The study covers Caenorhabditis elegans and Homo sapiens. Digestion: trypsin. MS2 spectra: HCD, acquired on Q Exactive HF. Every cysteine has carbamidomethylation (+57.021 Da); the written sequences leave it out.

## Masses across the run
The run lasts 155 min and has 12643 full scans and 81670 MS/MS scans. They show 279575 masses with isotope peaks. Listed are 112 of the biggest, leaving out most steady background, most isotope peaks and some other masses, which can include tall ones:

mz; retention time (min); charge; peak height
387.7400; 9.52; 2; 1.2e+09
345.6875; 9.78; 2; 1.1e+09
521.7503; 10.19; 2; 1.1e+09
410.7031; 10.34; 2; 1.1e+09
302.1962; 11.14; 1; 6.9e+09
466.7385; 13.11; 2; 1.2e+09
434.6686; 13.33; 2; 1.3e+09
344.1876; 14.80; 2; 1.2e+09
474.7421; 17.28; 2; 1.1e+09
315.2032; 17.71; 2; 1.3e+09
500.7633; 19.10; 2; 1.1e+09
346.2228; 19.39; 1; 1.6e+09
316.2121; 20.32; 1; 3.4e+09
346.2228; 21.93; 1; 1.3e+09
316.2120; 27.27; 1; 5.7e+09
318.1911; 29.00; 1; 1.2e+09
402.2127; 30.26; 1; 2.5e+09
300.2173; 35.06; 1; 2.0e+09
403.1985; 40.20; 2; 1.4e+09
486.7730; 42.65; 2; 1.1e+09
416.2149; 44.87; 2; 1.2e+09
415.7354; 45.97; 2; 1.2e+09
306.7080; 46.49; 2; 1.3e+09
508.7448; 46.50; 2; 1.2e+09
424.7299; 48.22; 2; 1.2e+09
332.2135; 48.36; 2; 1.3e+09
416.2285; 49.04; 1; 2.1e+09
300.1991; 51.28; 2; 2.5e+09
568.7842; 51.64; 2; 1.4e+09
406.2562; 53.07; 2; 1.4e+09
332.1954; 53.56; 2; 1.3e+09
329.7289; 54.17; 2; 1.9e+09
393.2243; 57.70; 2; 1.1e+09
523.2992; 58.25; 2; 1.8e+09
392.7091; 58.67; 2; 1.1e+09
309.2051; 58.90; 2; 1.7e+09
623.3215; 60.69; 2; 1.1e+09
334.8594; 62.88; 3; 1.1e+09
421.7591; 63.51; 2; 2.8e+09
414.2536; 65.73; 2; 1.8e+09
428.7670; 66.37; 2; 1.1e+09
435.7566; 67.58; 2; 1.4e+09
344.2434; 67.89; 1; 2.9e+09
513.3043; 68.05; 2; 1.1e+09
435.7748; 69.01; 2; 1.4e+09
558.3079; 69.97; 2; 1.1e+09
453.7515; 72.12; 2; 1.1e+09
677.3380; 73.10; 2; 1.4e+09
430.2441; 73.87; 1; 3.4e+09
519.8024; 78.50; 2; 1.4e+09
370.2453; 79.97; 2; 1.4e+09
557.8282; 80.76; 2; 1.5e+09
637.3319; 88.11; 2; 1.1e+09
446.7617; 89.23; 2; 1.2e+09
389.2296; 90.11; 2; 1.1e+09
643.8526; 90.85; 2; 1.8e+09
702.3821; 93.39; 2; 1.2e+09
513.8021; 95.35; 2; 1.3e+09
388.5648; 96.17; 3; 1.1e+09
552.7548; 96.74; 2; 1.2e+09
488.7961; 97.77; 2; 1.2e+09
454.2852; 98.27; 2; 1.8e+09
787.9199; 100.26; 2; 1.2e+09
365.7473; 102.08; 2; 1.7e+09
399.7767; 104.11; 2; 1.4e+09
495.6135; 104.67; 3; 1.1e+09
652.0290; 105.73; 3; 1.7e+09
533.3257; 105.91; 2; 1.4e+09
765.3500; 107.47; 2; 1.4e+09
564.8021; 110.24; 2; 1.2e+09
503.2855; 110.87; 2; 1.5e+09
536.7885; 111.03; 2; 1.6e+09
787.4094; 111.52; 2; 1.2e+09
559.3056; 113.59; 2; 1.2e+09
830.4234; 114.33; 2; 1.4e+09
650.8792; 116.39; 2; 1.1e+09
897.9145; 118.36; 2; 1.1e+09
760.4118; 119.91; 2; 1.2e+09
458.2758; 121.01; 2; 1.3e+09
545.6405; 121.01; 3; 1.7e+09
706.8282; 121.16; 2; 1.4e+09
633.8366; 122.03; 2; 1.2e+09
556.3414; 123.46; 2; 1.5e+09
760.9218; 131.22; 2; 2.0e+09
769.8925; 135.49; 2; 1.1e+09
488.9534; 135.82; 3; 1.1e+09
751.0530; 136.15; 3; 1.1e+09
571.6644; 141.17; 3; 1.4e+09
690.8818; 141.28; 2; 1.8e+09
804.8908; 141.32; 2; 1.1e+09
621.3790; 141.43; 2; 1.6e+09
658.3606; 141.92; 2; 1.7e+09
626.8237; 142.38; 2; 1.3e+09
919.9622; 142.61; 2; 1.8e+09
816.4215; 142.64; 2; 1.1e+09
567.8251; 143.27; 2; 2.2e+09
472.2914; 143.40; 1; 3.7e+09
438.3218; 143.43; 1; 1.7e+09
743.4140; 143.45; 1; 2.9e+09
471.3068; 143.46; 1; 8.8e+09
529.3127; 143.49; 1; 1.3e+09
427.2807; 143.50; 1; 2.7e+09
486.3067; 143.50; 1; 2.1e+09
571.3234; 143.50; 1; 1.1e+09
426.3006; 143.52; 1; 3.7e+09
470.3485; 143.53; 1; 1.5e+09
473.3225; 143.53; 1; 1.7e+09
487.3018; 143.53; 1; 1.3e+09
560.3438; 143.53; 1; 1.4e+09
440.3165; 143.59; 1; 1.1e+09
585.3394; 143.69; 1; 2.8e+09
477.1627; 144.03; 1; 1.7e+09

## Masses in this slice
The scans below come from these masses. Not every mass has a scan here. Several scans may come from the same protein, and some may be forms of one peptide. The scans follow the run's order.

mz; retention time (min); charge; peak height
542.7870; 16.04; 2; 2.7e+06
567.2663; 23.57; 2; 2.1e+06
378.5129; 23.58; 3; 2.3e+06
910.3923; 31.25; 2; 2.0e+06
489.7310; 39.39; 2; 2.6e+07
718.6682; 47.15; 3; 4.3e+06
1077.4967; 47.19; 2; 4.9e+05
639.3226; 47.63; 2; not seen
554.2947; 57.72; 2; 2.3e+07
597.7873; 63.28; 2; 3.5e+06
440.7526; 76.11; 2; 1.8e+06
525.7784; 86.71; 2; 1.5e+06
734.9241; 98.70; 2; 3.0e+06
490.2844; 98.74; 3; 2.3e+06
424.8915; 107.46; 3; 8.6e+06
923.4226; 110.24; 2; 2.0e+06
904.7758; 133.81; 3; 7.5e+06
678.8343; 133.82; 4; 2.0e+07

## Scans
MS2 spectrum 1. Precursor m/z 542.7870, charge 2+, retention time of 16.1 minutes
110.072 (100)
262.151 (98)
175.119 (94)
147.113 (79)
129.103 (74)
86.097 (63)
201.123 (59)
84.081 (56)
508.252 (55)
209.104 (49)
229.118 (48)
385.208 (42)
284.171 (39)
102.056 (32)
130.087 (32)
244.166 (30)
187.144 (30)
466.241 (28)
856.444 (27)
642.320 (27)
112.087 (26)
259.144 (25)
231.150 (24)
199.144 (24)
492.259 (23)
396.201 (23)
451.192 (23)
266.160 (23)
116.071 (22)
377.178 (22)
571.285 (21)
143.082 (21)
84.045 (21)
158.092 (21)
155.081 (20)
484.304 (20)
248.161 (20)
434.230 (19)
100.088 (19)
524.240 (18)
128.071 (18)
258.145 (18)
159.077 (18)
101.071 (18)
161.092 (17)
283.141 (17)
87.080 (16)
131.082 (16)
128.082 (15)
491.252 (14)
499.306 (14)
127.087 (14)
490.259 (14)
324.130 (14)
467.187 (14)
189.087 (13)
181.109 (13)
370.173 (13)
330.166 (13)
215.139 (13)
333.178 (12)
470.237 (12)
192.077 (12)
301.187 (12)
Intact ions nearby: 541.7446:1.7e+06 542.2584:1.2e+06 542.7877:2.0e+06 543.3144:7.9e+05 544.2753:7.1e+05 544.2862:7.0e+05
Peptide call: VETLAHGETK
Chance of being right: 99%
Close rivals: none close
From: PapD_N domain-containing protein (B0273.1, O44170)
Ion assignments: 84.05 (immonium E-18) | 84.08 (immonium K-17) | 86.10 (immonium L/I) | 102.06 (immonium E) | 110.07 (immonium H) | 129.10 (y1-18) | 130.09 (y1-17) | 147.11 (y1) | 201.12 (a2) | 229.12 (b2) | 248.16 (y2) | 324.13 (internal HGE) | 330.17 (b3) | 434.23 (y4) | 571.29 (y5) | 642.32 (y6) | 856.44 (y8)

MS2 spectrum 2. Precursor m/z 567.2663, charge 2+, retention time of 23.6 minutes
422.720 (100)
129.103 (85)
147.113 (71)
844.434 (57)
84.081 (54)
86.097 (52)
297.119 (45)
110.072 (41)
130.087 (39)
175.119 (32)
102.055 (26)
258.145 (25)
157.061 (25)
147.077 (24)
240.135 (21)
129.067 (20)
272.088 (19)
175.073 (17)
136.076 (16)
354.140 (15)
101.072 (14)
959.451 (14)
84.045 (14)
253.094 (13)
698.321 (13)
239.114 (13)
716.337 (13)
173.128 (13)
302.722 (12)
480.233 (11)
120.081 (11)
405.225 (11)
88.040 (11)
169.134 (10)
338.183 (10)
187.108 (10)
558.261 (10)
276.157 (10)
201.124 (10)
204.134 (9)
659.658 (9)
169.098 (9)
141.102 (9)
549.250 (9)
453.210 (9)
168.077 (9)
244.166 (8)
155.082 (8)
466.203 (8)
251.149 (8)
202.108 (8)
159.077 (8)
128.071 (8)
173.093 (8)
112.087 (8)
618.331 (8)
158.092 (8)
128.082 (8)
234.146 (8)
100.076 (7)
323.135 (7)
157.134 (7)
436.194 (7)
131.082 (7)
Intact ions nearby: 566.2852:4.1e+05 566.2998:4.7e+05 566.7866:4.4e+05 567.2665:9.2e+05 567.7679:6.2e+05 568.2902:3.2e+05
Peptide call: SSDPERWEK
Chance of being right: 99%
Close rivals: none close
From: DnaJ homolog subfamily C member 2 (dnj-11, Q94216)
Ion assignments: 84.05 (immonium E-18) | 84.08 (immonium K-17) | 88.04 (immonium D) | 102.06 (immonium E) | 112.09 (immonium R-17) | 129.10 (y1-18) | 130.09 (y1-17) | 147.08 (a2) | 147.11 (y1) | 157.06 (b2-18) | 175.07 (b2) | 258.15 (y2-18) | 272.09 (b3-18) | 276.16 (y2) | 422.72 (y6^2) | 480.23 (y7^2) | 558.26 (precursor-18^2) | 618.33 (y4) | 844.43 (y6) | 959.45 (y7)

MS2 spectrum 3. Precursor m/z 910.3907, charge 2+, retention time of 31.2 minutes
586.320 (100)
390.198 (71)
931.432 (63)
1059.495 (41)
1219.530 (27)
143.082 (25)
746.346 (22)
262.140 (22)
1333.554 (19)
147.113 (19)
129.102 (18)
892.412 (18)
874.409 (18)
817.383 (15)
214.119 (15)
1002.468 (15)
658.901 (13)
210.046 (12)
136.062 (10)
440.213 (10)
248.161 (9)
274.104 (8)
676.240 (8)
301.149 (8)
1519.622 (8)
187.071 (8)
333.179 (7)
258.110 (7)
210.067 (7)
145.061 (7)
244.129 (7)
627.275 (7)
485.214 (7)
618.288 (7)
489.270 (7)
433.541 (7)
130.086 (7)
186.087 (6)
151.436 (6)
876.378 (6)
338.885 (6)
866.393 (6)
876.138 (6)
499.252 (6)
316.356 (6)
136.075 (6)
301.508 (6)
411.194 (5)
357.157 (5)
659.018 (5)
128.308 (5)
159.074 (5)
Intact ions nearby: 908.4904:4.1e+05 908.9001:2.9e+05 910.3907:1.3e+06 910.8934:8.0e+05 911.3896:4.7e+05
Peptide call: AAASGENCGAGGACPVGADK
Chance of being right: 99%
Close rivals: none close
From: Probable holocytochrome-c-type synthase (cchl-1, P53703)
Ion assignments: 129.10 (y1-18) | 130.09 (y1-17) | 143.08 (b2) | 145.06 (internal SG) | 147.11 (y1) | 186.09 (internal GAG) | 187.07 (internal GE) | 214.12 (b3) | 244.13 (y2-18) | 262.14 (y2) | 274.10 (internal SGE) | 301.15 (b4) | 333.18 (y3) | 357.16 (internal CPV) | 390.20 (y4) | 440.21 (internal PVGAD) | 489.27 (y5) | 586.32 (y6) | 746.35 (y7) | 817.38 (y8) | 874.41 (y9) | 931.43 (y10) | 1002.47 (y11) | 1059.50 (y12) | 1219.53 (y13) | 1333.55 (y14) | 1519.62 (y16)

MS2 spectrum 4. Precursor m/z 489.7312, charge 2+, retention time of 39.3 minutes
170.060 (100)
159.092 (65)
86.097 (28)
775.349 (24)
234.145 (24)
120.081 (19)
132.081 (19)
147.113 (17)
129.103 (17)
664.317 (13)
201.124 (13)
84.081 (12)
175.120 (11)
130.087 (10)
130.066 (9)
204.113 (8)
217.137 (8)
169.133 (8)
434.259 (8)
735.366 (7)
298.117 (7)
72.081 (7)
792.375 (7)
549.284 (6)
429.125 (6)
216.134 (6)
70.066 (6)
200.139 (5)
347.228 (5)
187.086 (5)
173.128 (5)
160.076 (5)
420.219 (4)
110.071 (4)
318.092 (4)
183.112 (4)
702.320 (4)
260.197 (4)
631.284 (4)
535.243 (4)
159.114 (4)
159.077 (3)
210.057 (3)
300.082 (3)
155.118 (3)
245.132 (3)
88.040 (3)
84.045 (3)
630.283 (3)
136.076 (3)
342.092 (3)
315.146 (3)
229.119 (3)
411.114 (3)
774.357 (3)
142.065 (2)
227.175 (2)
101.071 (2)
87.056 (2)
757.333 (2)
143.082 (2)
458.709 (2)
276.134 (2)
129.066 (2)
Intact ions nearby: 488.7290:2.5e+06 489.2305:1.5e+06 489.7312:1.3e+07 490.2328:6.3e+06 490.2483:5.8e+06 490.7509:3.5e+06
Peptide call: WQDDSLSK
Chance of being right: 99%
Close rivals: none close
From: Probable holocytochrome-c-type synthase (cchl-1, P53703)
Ion assignments: 84.05 (immonium Q-17) | 84.08 (immonium K-17) | 86.10 (immonium L/I) | 88.04 (immonium D) | 101.07 (immonium Q) | 129.10 (y1-18) | 130.09 (y1-17) | 147.11 (y1) | 159.09 (immonium W) | 216.13 (y2-18) | 234.15 (y2) | 298.12 (b2-17) | 300.08 (internal DDS-18) | 315.15 (b2) | 318.09 (internal DDS) | 347.23 (y3) | 434.26 (y4) | 549.28 (y5) | 664.32 (y6) | 774.36 (y7-18) | 775.35 (y7-17) | 792.38 (y7)

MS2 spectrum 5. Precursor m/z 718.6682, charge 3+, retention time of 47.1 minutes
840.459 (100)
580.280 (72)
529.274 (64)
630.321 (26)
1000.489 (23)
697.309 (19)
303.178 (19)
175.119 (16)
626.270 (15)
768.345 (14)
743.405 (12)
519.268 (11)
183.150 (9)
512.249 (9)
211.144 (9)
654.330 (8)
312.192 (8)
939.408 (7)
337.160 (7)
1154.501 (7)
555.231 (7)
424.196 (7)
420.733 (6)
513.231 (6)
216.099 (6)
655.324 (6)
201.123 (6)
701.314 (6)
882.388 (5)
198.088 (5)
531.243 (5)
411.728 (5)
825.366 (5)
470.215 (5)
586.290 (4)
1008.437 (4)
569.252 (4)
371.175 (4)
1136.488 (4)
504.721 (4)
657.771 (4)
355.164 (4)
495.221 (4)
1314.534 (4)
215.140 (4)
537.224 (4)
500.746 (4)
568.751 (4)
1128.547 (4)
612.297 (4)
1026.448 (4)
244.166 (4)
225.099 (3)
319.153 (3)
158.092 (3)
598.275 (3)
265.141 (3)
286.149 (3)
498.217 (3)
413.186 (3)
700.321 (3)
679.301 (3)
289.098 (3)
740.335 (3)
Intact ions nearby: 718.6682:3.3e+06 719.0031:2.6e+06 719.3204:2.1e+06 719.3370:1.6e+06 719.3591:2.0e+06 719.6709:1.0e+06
Peptide call: AQHSMAAAGGGSQCPLTPEQR
Chance of being right: 99%
Close rivals: none close
From: Probable holocytochrome-c-type synthase (cchl-1, P53703)
Ion assignments: 158.09 (y1-17) | 175.12 (y1) | 183.15 (internal PL-28) | 198.09 (internal SQ-18) | 211.14 (internal PL) | 215.14 (internal LT) | 216.10 (internal SQ) | 225.10 (internal HS) | 265.14 (y4^2) | 286.15 (y2-17) | 289.10 (internal QC) | 303.18 (y2) | 312.19 (internal PLT) | 319.15 (b3-18) | 337.16 (b3) | 355.16 (internal PEQ) | 371.18 (internal CPL) | 411.73 (y7-18^2) | 413.19 (b9^2) | 420.73 (y7^2) | 424.20 (b4) | 500.75 (y8^2) | 504.72 (b12-18^2) | 512.25 (y4-17) | 529.27 (y4) | 537.22 (b5-18) | 555.23 (b5) | 568.75 (b13-18^2) | 569.25 (b13-18^2 13C) | 598.28 (a6) | 626.27 (b6) | 630.32 (y5) | 657.77 (b14^2) | 679.30 (b7-18) | 697.31 (b7) | 743.41 (y6) | 768.35 (b8) | 825.37 (b9) | 840.46 (y7) | 882.39 (b10) | 939.41 (b11) | 1000.49 (y8) | 1008.44 (b12-18) | 1026.45 (b12) | 1128.55 (y9) | 1136.49 (b13-18) | 1154.50 (b13) | 1314.53 (b14)

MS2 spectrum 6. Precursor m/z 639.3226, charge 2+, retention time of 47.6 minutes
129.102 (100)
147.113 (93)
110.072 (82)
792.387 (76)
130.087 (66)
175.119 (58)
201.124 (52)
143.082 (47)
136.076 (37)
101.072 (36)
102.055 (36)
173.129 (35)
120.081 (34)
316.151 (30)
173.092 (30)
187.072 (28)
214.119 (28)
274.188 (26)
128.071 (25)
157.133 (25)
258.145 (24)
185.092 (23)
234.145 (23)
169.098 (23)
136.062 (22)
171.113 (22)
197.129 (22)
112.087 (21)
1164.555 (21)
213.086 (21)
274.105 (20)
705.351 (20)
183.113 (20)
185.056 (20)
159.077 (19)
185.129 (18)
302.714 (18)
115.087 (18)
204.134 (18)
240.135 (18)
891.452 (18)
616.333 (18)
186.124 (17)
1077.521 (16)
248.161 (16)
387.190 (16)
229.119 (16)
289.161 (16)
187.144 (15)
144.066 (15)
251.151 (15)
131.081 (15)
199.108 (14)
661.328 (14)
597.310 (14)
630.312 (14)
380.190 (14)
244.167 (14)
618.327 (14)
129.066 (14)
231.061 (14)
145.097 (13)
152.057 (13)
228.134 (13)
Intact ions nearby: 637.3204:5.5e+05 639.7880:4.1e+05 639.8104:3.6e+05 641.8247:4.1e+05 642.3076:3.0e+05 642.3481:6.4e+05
Peptide call: ISDAVSSTVENR
Chance of being right: 99%
Close rivals: none close
From: C2H2-type domain-containing protein (ztf-9, Q23458)
Ion assignments: 102.06 (immonium E) | 112.09 (immonium R-17) | 173.13 (a2) | 175.12 (y1) | 183.11 (b2-18) | 201.12 (b2) | 240.14 (internal AVS-18) | 258.15 (internal AVS) | 274.11 (internal SDA) | 289.16 (y2) | 316.15 (b3) | 387.19 (b4) | 618.33 (y5) | 630.31 (precursor-18^2) | 705.35 (y6) | 792.39 (y7) | 891.45 (y8) | 1077.52 (y10) | 1164.56 (y11)

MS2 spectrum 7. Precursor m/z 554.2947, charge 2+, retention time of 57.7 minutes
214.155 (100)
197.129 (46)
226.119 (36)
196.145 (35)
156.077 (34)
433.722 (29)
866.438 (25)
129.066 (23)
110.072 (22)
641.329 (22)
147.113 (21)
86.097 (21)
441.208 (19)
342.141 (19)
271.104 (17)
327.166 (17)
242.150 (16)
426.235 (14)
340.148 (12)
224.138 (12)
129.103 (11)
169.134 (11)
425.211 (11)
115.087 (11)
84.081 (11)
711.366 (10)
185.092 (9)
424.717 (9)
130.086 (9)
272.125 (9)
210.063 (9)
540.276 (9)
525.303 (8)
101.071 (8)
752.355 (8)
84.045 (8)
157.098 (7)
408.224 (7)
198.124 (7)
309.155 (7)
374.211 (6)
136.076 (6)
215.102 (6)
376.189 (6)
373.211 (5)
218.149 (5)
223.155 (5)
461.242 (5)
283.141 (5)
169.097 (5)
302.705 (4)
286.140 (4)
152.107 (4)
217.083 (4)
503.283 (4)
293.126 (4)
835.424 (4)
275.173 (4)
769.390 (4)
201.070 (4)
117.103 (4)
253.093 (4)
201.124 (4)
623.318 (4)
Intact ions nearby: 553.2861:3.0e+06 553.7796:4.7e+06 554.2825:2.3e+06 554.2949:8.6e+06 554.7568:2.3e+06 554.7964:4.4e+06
Peptide call: QIPQTVVADH
Chance of being right: 99%
Close rivals: none close
From: Neuropeptide-like peptide 36 (nlp-36, Q03561)
Ion assignments: 84.05 (immonium Q-17) | 86.10 (immonium L/I) | 101.07 (a1) | 110.07 (immonium H) | 156.08 (y1) | 198.12 (internal PQ-28) | 201.12 (internal TV) | 214.16 (a2) | 224.14 (b2-18) | 226.12 (internal PQ) | 242.15 (b2) | 253.09 (y2-18) | 271.10 (y2) | 286.14 (internal VAD) | 309.16 (internal PQT-18) | 327.17 (internal PQT) | 342.14 (y3) | 376.19 (y7-18^2) | 424.72 (y8-18^2) | 425.21 (y8-17^2) | 426.24 (internal PQTV) | 433.72 (y8^2) | 441.21 (y4) | 525.30 (internal PQTVV) | 540.28 (y5) | 623.32 (y6-18) | 641.33 (y6) | 752.36 (y7-17) | 769.39 (y7) | 866.44 (y8)

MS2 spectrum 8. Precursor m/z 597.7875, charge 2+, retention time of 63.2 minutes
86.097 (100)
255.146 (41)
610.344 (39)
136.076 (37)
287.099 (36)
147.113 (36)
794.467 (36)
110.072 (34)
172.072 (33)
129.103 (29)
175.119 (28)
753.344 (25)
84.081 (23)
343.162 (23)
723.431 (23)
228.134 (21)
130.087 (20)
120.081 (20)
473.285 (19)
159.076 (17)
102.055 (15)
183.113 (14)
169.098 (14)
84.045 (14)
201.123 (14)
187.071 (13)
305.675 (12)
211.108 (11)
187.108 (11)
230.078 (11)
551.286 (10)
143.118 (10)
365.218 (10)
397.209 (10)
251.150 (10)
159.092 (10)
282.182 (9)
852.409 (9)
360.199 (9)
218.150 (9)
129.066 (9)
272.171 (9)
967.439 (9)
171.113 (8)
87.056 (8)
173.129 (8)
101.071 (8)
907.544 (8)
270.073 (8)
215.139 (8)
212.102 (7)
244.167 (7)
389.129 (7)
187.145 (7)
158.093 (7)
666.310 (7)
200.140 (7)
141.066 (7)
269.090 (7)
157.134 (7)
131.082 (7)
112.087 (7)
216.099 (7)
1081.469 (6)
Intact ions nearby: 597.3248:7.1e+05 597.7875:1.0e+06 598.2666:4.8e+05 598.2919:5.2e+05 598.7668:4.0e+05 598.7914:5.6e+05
Peptide call: LNDVSDADFAK
Chance of being right: 99%
Close rivals: none close
From: Ubiquitin carboxyl-terminal hydrolase 7 (math-33, Q7JKC3)
Ion assignments: 84.08 (immonium K-17) | 86.10 (immonium L/I) | 87.06 (immonium N) | 120.08 (immonium F) | 129.10 (y1-18) | 130.09 (y1-17) | 147.11 (y1) | 200.14 (a2) | 201.12 (y2-17) | 211.11 (b2-17) | 218.15 (y2) | 228.13 (b2) | 343.16 (b3) | 365.22 (y3) | 389.13 (internal SDAD) | 551.29 (y5) | 666.31 (y6) | 753.34 (y7) | 852.41 (y8) | 967.44 (y9)
Likely interfering peptide: NGDIALHLNAR (2+), giving 172.07 (b2) | 175.12 (y1) | 287.10 (b3) | 360.20 (y3) | 473.29 (y4) | 610.34 (y5) | 723.43 (y6) | 794.47 (y7) | 907.54 (y8)

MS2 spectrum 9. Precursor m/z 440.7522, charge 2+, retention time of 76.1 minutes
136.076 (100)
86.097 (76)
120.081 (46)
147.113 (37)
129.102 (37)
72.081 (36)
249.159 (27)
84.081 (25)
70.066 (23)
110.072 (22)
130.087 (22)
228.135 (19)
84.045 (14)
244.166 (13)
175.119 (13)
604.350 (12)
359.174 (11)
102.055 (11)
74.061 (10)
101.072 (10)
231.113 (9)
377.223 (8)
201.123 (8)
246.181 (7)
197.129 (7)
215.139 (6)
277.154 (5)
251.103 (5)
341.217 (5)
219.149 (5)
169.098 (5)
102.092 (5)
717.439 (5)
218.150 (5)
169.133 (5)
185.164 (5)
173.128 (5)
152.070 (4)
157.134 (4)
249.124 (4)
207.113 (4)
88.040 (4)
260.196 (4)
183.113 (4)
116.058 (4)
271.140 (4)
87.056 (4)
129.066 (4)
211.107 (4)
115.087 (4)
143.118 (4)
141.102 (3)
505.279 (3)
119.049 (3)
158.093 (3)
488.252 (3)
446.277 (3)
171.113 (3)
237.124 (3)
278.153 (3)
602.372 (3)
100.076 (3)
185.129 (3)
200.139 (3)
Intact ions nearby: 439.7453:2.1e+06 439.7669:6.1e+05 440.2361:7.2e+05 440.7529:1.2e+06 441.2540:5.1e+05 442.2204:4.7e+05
Peptide call: YLVQMVK
Chance of being right: 95%
Close rivals: none close
From: DnaJ homolog subfamily C member 2 (dnj-11, Q94216)
Ion assignments: 72.08 (immonium V) | 84.05 (immonium Q-17) | 84.08 (immonium K-17) | 86.10 (immonium L/I) | 101.07 (immonium Q) | 129.10 (y1-18) | 130.09 (y1-17) | 136.08 (immonium Y) | 147.11 (y1) | 200.14 (internal VQ-28) | 228.14 (internal VQ) | 246.18 (y2) | 249.16 (a2) | 277.15 (b2) | 341.22 (internal LVQ) | 359.17 (internal VQM) | 377.22 (y3) | 488.25 (y4-17) | 505.28 (y4) | 604.35 (y5) | 717.44 (y6)

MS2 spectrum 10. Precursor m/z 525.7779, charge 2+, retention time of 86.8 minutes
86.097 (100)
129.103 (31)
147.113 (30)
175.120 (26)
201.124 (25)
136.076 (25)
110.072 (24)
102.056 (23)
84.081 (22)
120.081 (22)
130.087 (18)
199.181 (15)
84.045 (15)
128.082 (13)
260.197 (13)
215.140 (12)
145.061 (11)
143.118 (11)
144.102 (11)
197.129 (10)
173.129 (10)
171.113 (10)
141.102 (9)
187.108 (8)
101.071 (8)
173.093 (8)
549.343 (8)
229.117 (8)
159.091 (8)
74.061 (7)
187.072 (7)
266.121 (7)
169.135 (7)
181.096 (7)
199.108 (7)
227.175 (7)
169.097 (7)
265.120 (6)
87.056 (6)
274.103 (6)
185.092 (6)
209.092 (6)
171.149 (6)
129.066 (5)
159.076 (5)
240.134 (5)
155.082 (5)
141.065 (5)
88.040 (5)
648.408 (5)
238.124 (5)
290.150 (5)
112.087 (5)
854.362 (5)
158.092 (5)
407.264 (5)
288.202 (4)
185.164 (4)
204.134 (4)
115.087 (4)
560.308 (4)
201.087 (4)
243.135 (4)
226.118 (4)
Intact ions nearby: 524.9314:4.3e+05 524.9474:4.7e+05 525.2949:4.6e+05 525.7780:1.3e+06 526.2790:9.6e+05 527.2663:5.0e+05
Peptide call: SGEEVAAFIK
Chance of being right: 99%
Close rivals: none close
From: Glutaredoxin 3 (glrx-3, H2KZJ5)
Ion assignments: 84.05 (immonium E-18) | 84.08 (immonium K-17) | 86.10 (immonium L/I) | 102.06 (immonium E) | 120.08 (immonium F) | 129.10 (y1-18) | 130.09 (y1-17) | 145.06 (b2) | 147.11 (y1) | 260.20 (y2) | 274.10 (b3) | 290.15 (internal AAF) | 407.26 (y3) | 549.34 (y5) | 648.41 (y6)

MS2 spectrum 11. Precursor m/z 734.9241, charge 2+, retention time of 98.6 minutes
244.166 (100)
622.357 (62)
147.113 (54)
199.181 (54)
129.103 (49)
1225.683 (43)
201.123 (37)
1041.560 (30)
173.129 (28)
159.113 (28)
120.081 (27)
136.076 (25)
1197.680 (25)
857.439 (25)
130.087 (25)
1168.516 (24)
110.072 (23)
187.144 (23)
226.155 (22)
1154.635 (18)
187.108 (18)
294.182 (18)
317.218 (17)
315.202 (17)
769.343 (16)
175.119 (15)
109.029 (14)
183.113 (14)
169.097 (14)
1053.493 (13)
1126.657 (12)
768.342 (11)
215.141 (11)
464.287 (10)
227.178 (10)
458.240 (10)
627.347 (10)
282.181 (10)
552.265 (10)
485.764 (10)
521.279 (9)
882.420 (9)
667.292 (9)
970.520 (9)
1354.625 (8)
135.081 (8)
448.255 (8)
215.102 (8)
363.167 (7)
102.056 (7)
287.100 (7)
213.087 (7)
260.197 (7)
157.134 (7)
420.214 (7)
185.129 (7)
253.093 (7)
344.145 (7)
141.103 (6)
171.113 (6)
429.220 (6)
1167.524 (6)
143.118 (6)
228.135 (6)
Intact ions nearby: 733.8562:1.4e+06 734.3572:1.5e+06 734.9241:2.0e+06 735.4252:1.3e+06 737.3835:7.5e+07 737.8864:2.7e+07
Peptide call: RLLEDTEIALAPK
Chance of being right: 99%
Close rivals: none close
From: Glycine--tRNA ligase (gars-1, Q10039)
Ion assignments: 102.06 (immonium E) | 129.10 (y1-18) | 130.09 (y1-17) | 147.11 (y1) | 226.16 (y2-18) | 244.17 (y2) | 282.18 (internal LAP) | 315.20 (y3) | 420.21 (b7-18^2) | 429.22 (b7^2) | 485.76 (b8^2) | 521.28 (b9^2) | 627.35 (b5) | 857.44 (b7) | 970.52 (b8) | 1041.56 (b9) | 1154.64 (b10) | 1197.68 (a11) | 1225.68 (b11)

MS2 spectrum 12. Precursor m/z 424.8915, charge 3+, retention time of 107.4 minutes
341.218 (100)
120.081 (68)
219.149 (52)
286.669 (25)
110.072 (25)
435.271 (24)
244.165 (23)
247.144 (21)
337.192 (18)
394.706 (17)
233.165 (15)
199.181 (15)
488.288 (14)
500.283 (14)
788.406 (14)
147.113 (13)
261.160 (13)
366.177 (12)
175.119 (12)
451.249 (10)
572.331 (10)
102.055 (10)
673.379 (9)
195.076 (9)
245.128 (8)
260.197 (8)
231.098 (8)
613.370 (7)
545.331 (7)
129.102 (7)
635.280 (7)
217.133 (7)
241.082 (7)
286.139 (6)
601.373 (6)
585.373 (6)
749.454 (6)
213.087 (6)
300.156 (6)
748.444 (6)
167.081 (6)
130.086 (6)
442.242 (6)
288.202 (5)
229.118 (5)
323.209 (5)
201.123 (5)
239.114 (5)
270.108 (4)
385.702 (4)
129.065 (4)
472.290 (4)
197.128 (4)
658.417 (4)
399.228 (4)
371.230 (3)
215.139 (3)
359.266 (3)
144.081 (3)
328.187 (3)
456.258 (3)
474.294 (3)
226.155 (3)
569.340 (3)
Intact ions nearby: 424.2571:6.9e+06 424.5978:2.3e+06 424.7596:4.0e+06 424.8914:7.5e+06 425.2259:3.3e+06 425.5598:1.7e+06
Peptide call: EELLDTHFLR
Chance of being right: 99%
Close rivals: none close
From: Glutaredoxin 3 (glrx-3, H2KZJ5)
Ion assignments: 102.06 (a1) | 110.07 (immonium H) | 120.08 (immonium F) | 175.12 (y1) | 231.10 (a2) | 241.08 (b2-18) | 286.67 (y4^2) | 288.20 (y2) | 328.19 (y5-18^2) | 337.19 (y5^2) | 385.70 (y6-18^2) | 394.71 (y6^2) | 435.27 (y3) | 442.24 (y7-18^2) | 451.25 (y7^2) | 572.33 (y4) | 673.38 (y5) | 788.41 (y6)

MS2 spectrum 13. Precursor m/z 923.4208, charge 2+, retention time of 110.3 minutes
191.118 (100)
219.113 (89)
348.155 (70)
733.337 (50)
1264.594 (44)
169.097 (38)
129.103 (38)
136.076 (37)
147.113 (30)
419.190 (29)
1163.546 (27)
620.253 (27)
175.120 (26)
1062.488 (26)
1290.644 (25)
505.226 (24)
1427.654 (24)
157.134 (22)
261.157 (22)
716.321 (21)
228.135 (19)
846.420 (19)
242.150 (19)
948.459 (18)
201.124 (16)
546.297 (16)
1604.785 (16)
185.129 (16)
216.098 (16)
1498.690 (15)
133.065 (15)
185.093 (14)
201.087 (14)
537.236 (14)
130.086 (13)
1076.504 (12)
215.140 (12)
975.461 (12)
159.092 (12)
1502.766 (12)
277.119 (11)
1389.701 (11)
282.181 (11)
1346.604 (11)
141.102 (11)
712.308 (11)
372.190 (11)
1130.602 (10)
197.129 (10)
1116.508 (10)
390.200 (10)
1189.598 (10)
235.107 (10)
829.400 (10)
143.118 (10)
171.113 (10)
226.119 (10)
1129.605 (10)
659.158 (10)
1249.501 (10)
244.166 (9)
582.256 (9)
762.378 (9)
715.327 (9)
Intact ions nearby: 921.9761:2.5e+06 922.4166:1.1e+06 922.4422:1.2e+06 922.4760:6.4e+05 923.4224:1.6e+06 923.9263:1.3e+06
Peptide call: AFEAYTTSEILDDENK
Chance of being right: 90%
Close rivals: none close
From: Ubiquitin carboxyl-terminal hydrolase 7 (math-33, Q7JKC3)
Ion assignments: 129.10 (y1-18) | 130.09 (y1-17) | 136.08 (immonium Y) | 147.11 (y1) | 191.12 (a2) | 201.09 (internal EA) | 219.11 (b2) | 235.11 (internal AY) | 261.16 (y2) | 277.12 (internal FE) | 348.16 (b3) | 372.19 (y3-18) | 390.20 (y3) | 419.19 (b4) | 505.23 (y4) | 582.26 (b5) | 620.25 (y5) | 715.33 (y6-18) | 733.34 (y6) | 829.40 (y7-17) | 846.42 (y7) | 975.46 (y8) | 1062.49 (y9) | 1163.55 (y10) | 1264.59 (y11) | 1427.65 (y12) | 1498.69 (y13)

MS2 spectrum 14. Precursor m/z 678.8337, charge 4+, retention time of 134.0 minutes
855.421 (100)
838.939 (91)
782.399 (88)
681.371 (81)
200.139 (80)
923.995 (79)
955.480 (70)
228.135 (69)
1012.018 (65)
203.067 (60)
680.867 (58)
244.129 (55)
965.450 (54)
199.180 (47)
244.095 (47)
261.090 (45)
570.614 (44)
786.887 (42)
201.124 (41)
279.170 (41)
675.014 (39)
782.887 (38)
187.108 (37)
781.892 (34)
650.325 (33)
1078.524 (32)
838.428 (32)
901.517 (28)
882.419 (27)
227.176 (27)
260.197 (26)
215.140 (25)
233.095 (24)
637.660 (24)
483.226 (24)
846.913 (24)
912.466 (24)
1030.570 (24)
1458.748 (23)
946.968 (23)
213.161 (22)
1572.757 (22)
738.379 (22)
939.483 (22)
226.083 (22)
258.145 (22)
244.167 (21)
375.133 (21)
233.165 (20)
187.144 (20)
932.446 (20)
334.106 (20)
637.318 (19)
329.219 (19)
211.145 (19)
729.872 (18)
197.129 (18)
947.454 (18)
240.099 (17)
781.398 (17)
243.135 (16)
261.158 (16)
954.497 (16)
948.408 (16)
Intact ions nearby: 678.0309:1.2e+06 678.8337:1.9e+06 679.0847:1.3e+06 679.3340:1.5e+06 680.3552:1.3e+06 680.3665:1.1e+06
Peptide call: SDMENIISIHNANNEEAWREVLK
Chance of being right: 90%
Close rivals: none close
From: Probable holocytochrome-c-type synthase (cchl-1, P53703)
Ion assignments: 203.07 (b2) | 260.20 (y2) | 334.11 (b3) | 375.13 (internal MEN) | 570.61 (y14^3) | 637.32 (y16^3) | 675.01 (y17^3) | 729.87 (y12^2) | 786.89 (y13^2) | 846.91 (y14-17^2) | 855.42 (y14^2) | 901.52 (y7) | 946.97 (y16-17^2) | 955.48 (y16^2) | 1012.02 (y17^2) | 1030.57 (y8) | 1458.75 (y12) | 1572.76 (y13)

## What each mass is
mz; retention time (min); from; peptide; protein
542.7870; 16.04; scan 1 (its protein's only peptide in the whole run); VETLAHGETK; PapD_N domain-containing protein (O44170) (rests on one peptide)
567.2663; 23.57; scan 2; SSDPERWEK; dnj-11
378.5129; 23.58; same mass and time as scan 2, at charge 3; SSDPERWEK; dnj-11
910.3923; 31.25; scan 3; AAASGENCGAGGACPVGADK; cchl-1
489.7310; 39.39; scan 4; WQDDSLSK; cchl-1
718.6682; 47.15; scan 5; AQHSMAAAGGGSQCPLTPEQR; cchl-1
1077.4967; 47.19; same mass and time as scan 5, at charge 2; AQHSMAAAGGGSQCPLTPEQR; cchl-1
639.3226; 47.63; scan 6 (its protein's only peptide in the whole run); ISDAVSSTVENR; ztf-9 (rests on one peptide)
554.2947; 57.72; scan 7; QIPQTVVADH; nlp-36
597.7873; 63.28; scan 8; LNDVSDADFAK; math-33
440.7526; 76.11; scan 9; YLVQMVK; dnj-11
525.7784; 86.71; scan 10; SGEEVAAFIK; glrx-3
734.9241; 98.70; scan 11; RLLEDTEIALAPK; gars-1
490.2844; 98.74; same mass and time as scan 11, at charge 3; RLLEDTEIALAPK; gars-1
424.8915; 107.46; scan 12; EELLDTHFLR; glrx-3
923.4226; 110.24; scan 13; AFEAYTTSEILDDENK; math-33
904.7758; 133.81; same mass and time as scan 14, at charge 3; SDMENIISIHNANNEEAWREVLK; cchl-1
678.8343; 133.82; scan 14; SDMENIISIHNANNEEAWREVLK; cchl-1

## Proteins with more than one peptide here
- Scans 2 and 9: 2 peptides of DnaJ homolog subfamily C member 2 (dnj-11, Q94216). These scans cover residues 553-561 and 580-586 of its 589 residues.
- Scans 3, 4, 5 and 14: 4 peptides of Probable holocytochrome-c-type synthase (cchl-1, P53703). These scans cover residues 23-63 and 126-156 of its 280 residues.
- Scans 8 and 13: 2 peptides of Ubiquitin carboxyl-terminal hydrolase 7 (math-33, Q7JKC3). These scans cover residues 342-357 and 1063-1073 of its 1135 residues.
- Scans 10 and 12: 2 peptides of Glutaredoxin 3 (glrx-3, H2KZJ5). These scans cover residues 8-17 and 328-337 of its 345 residues.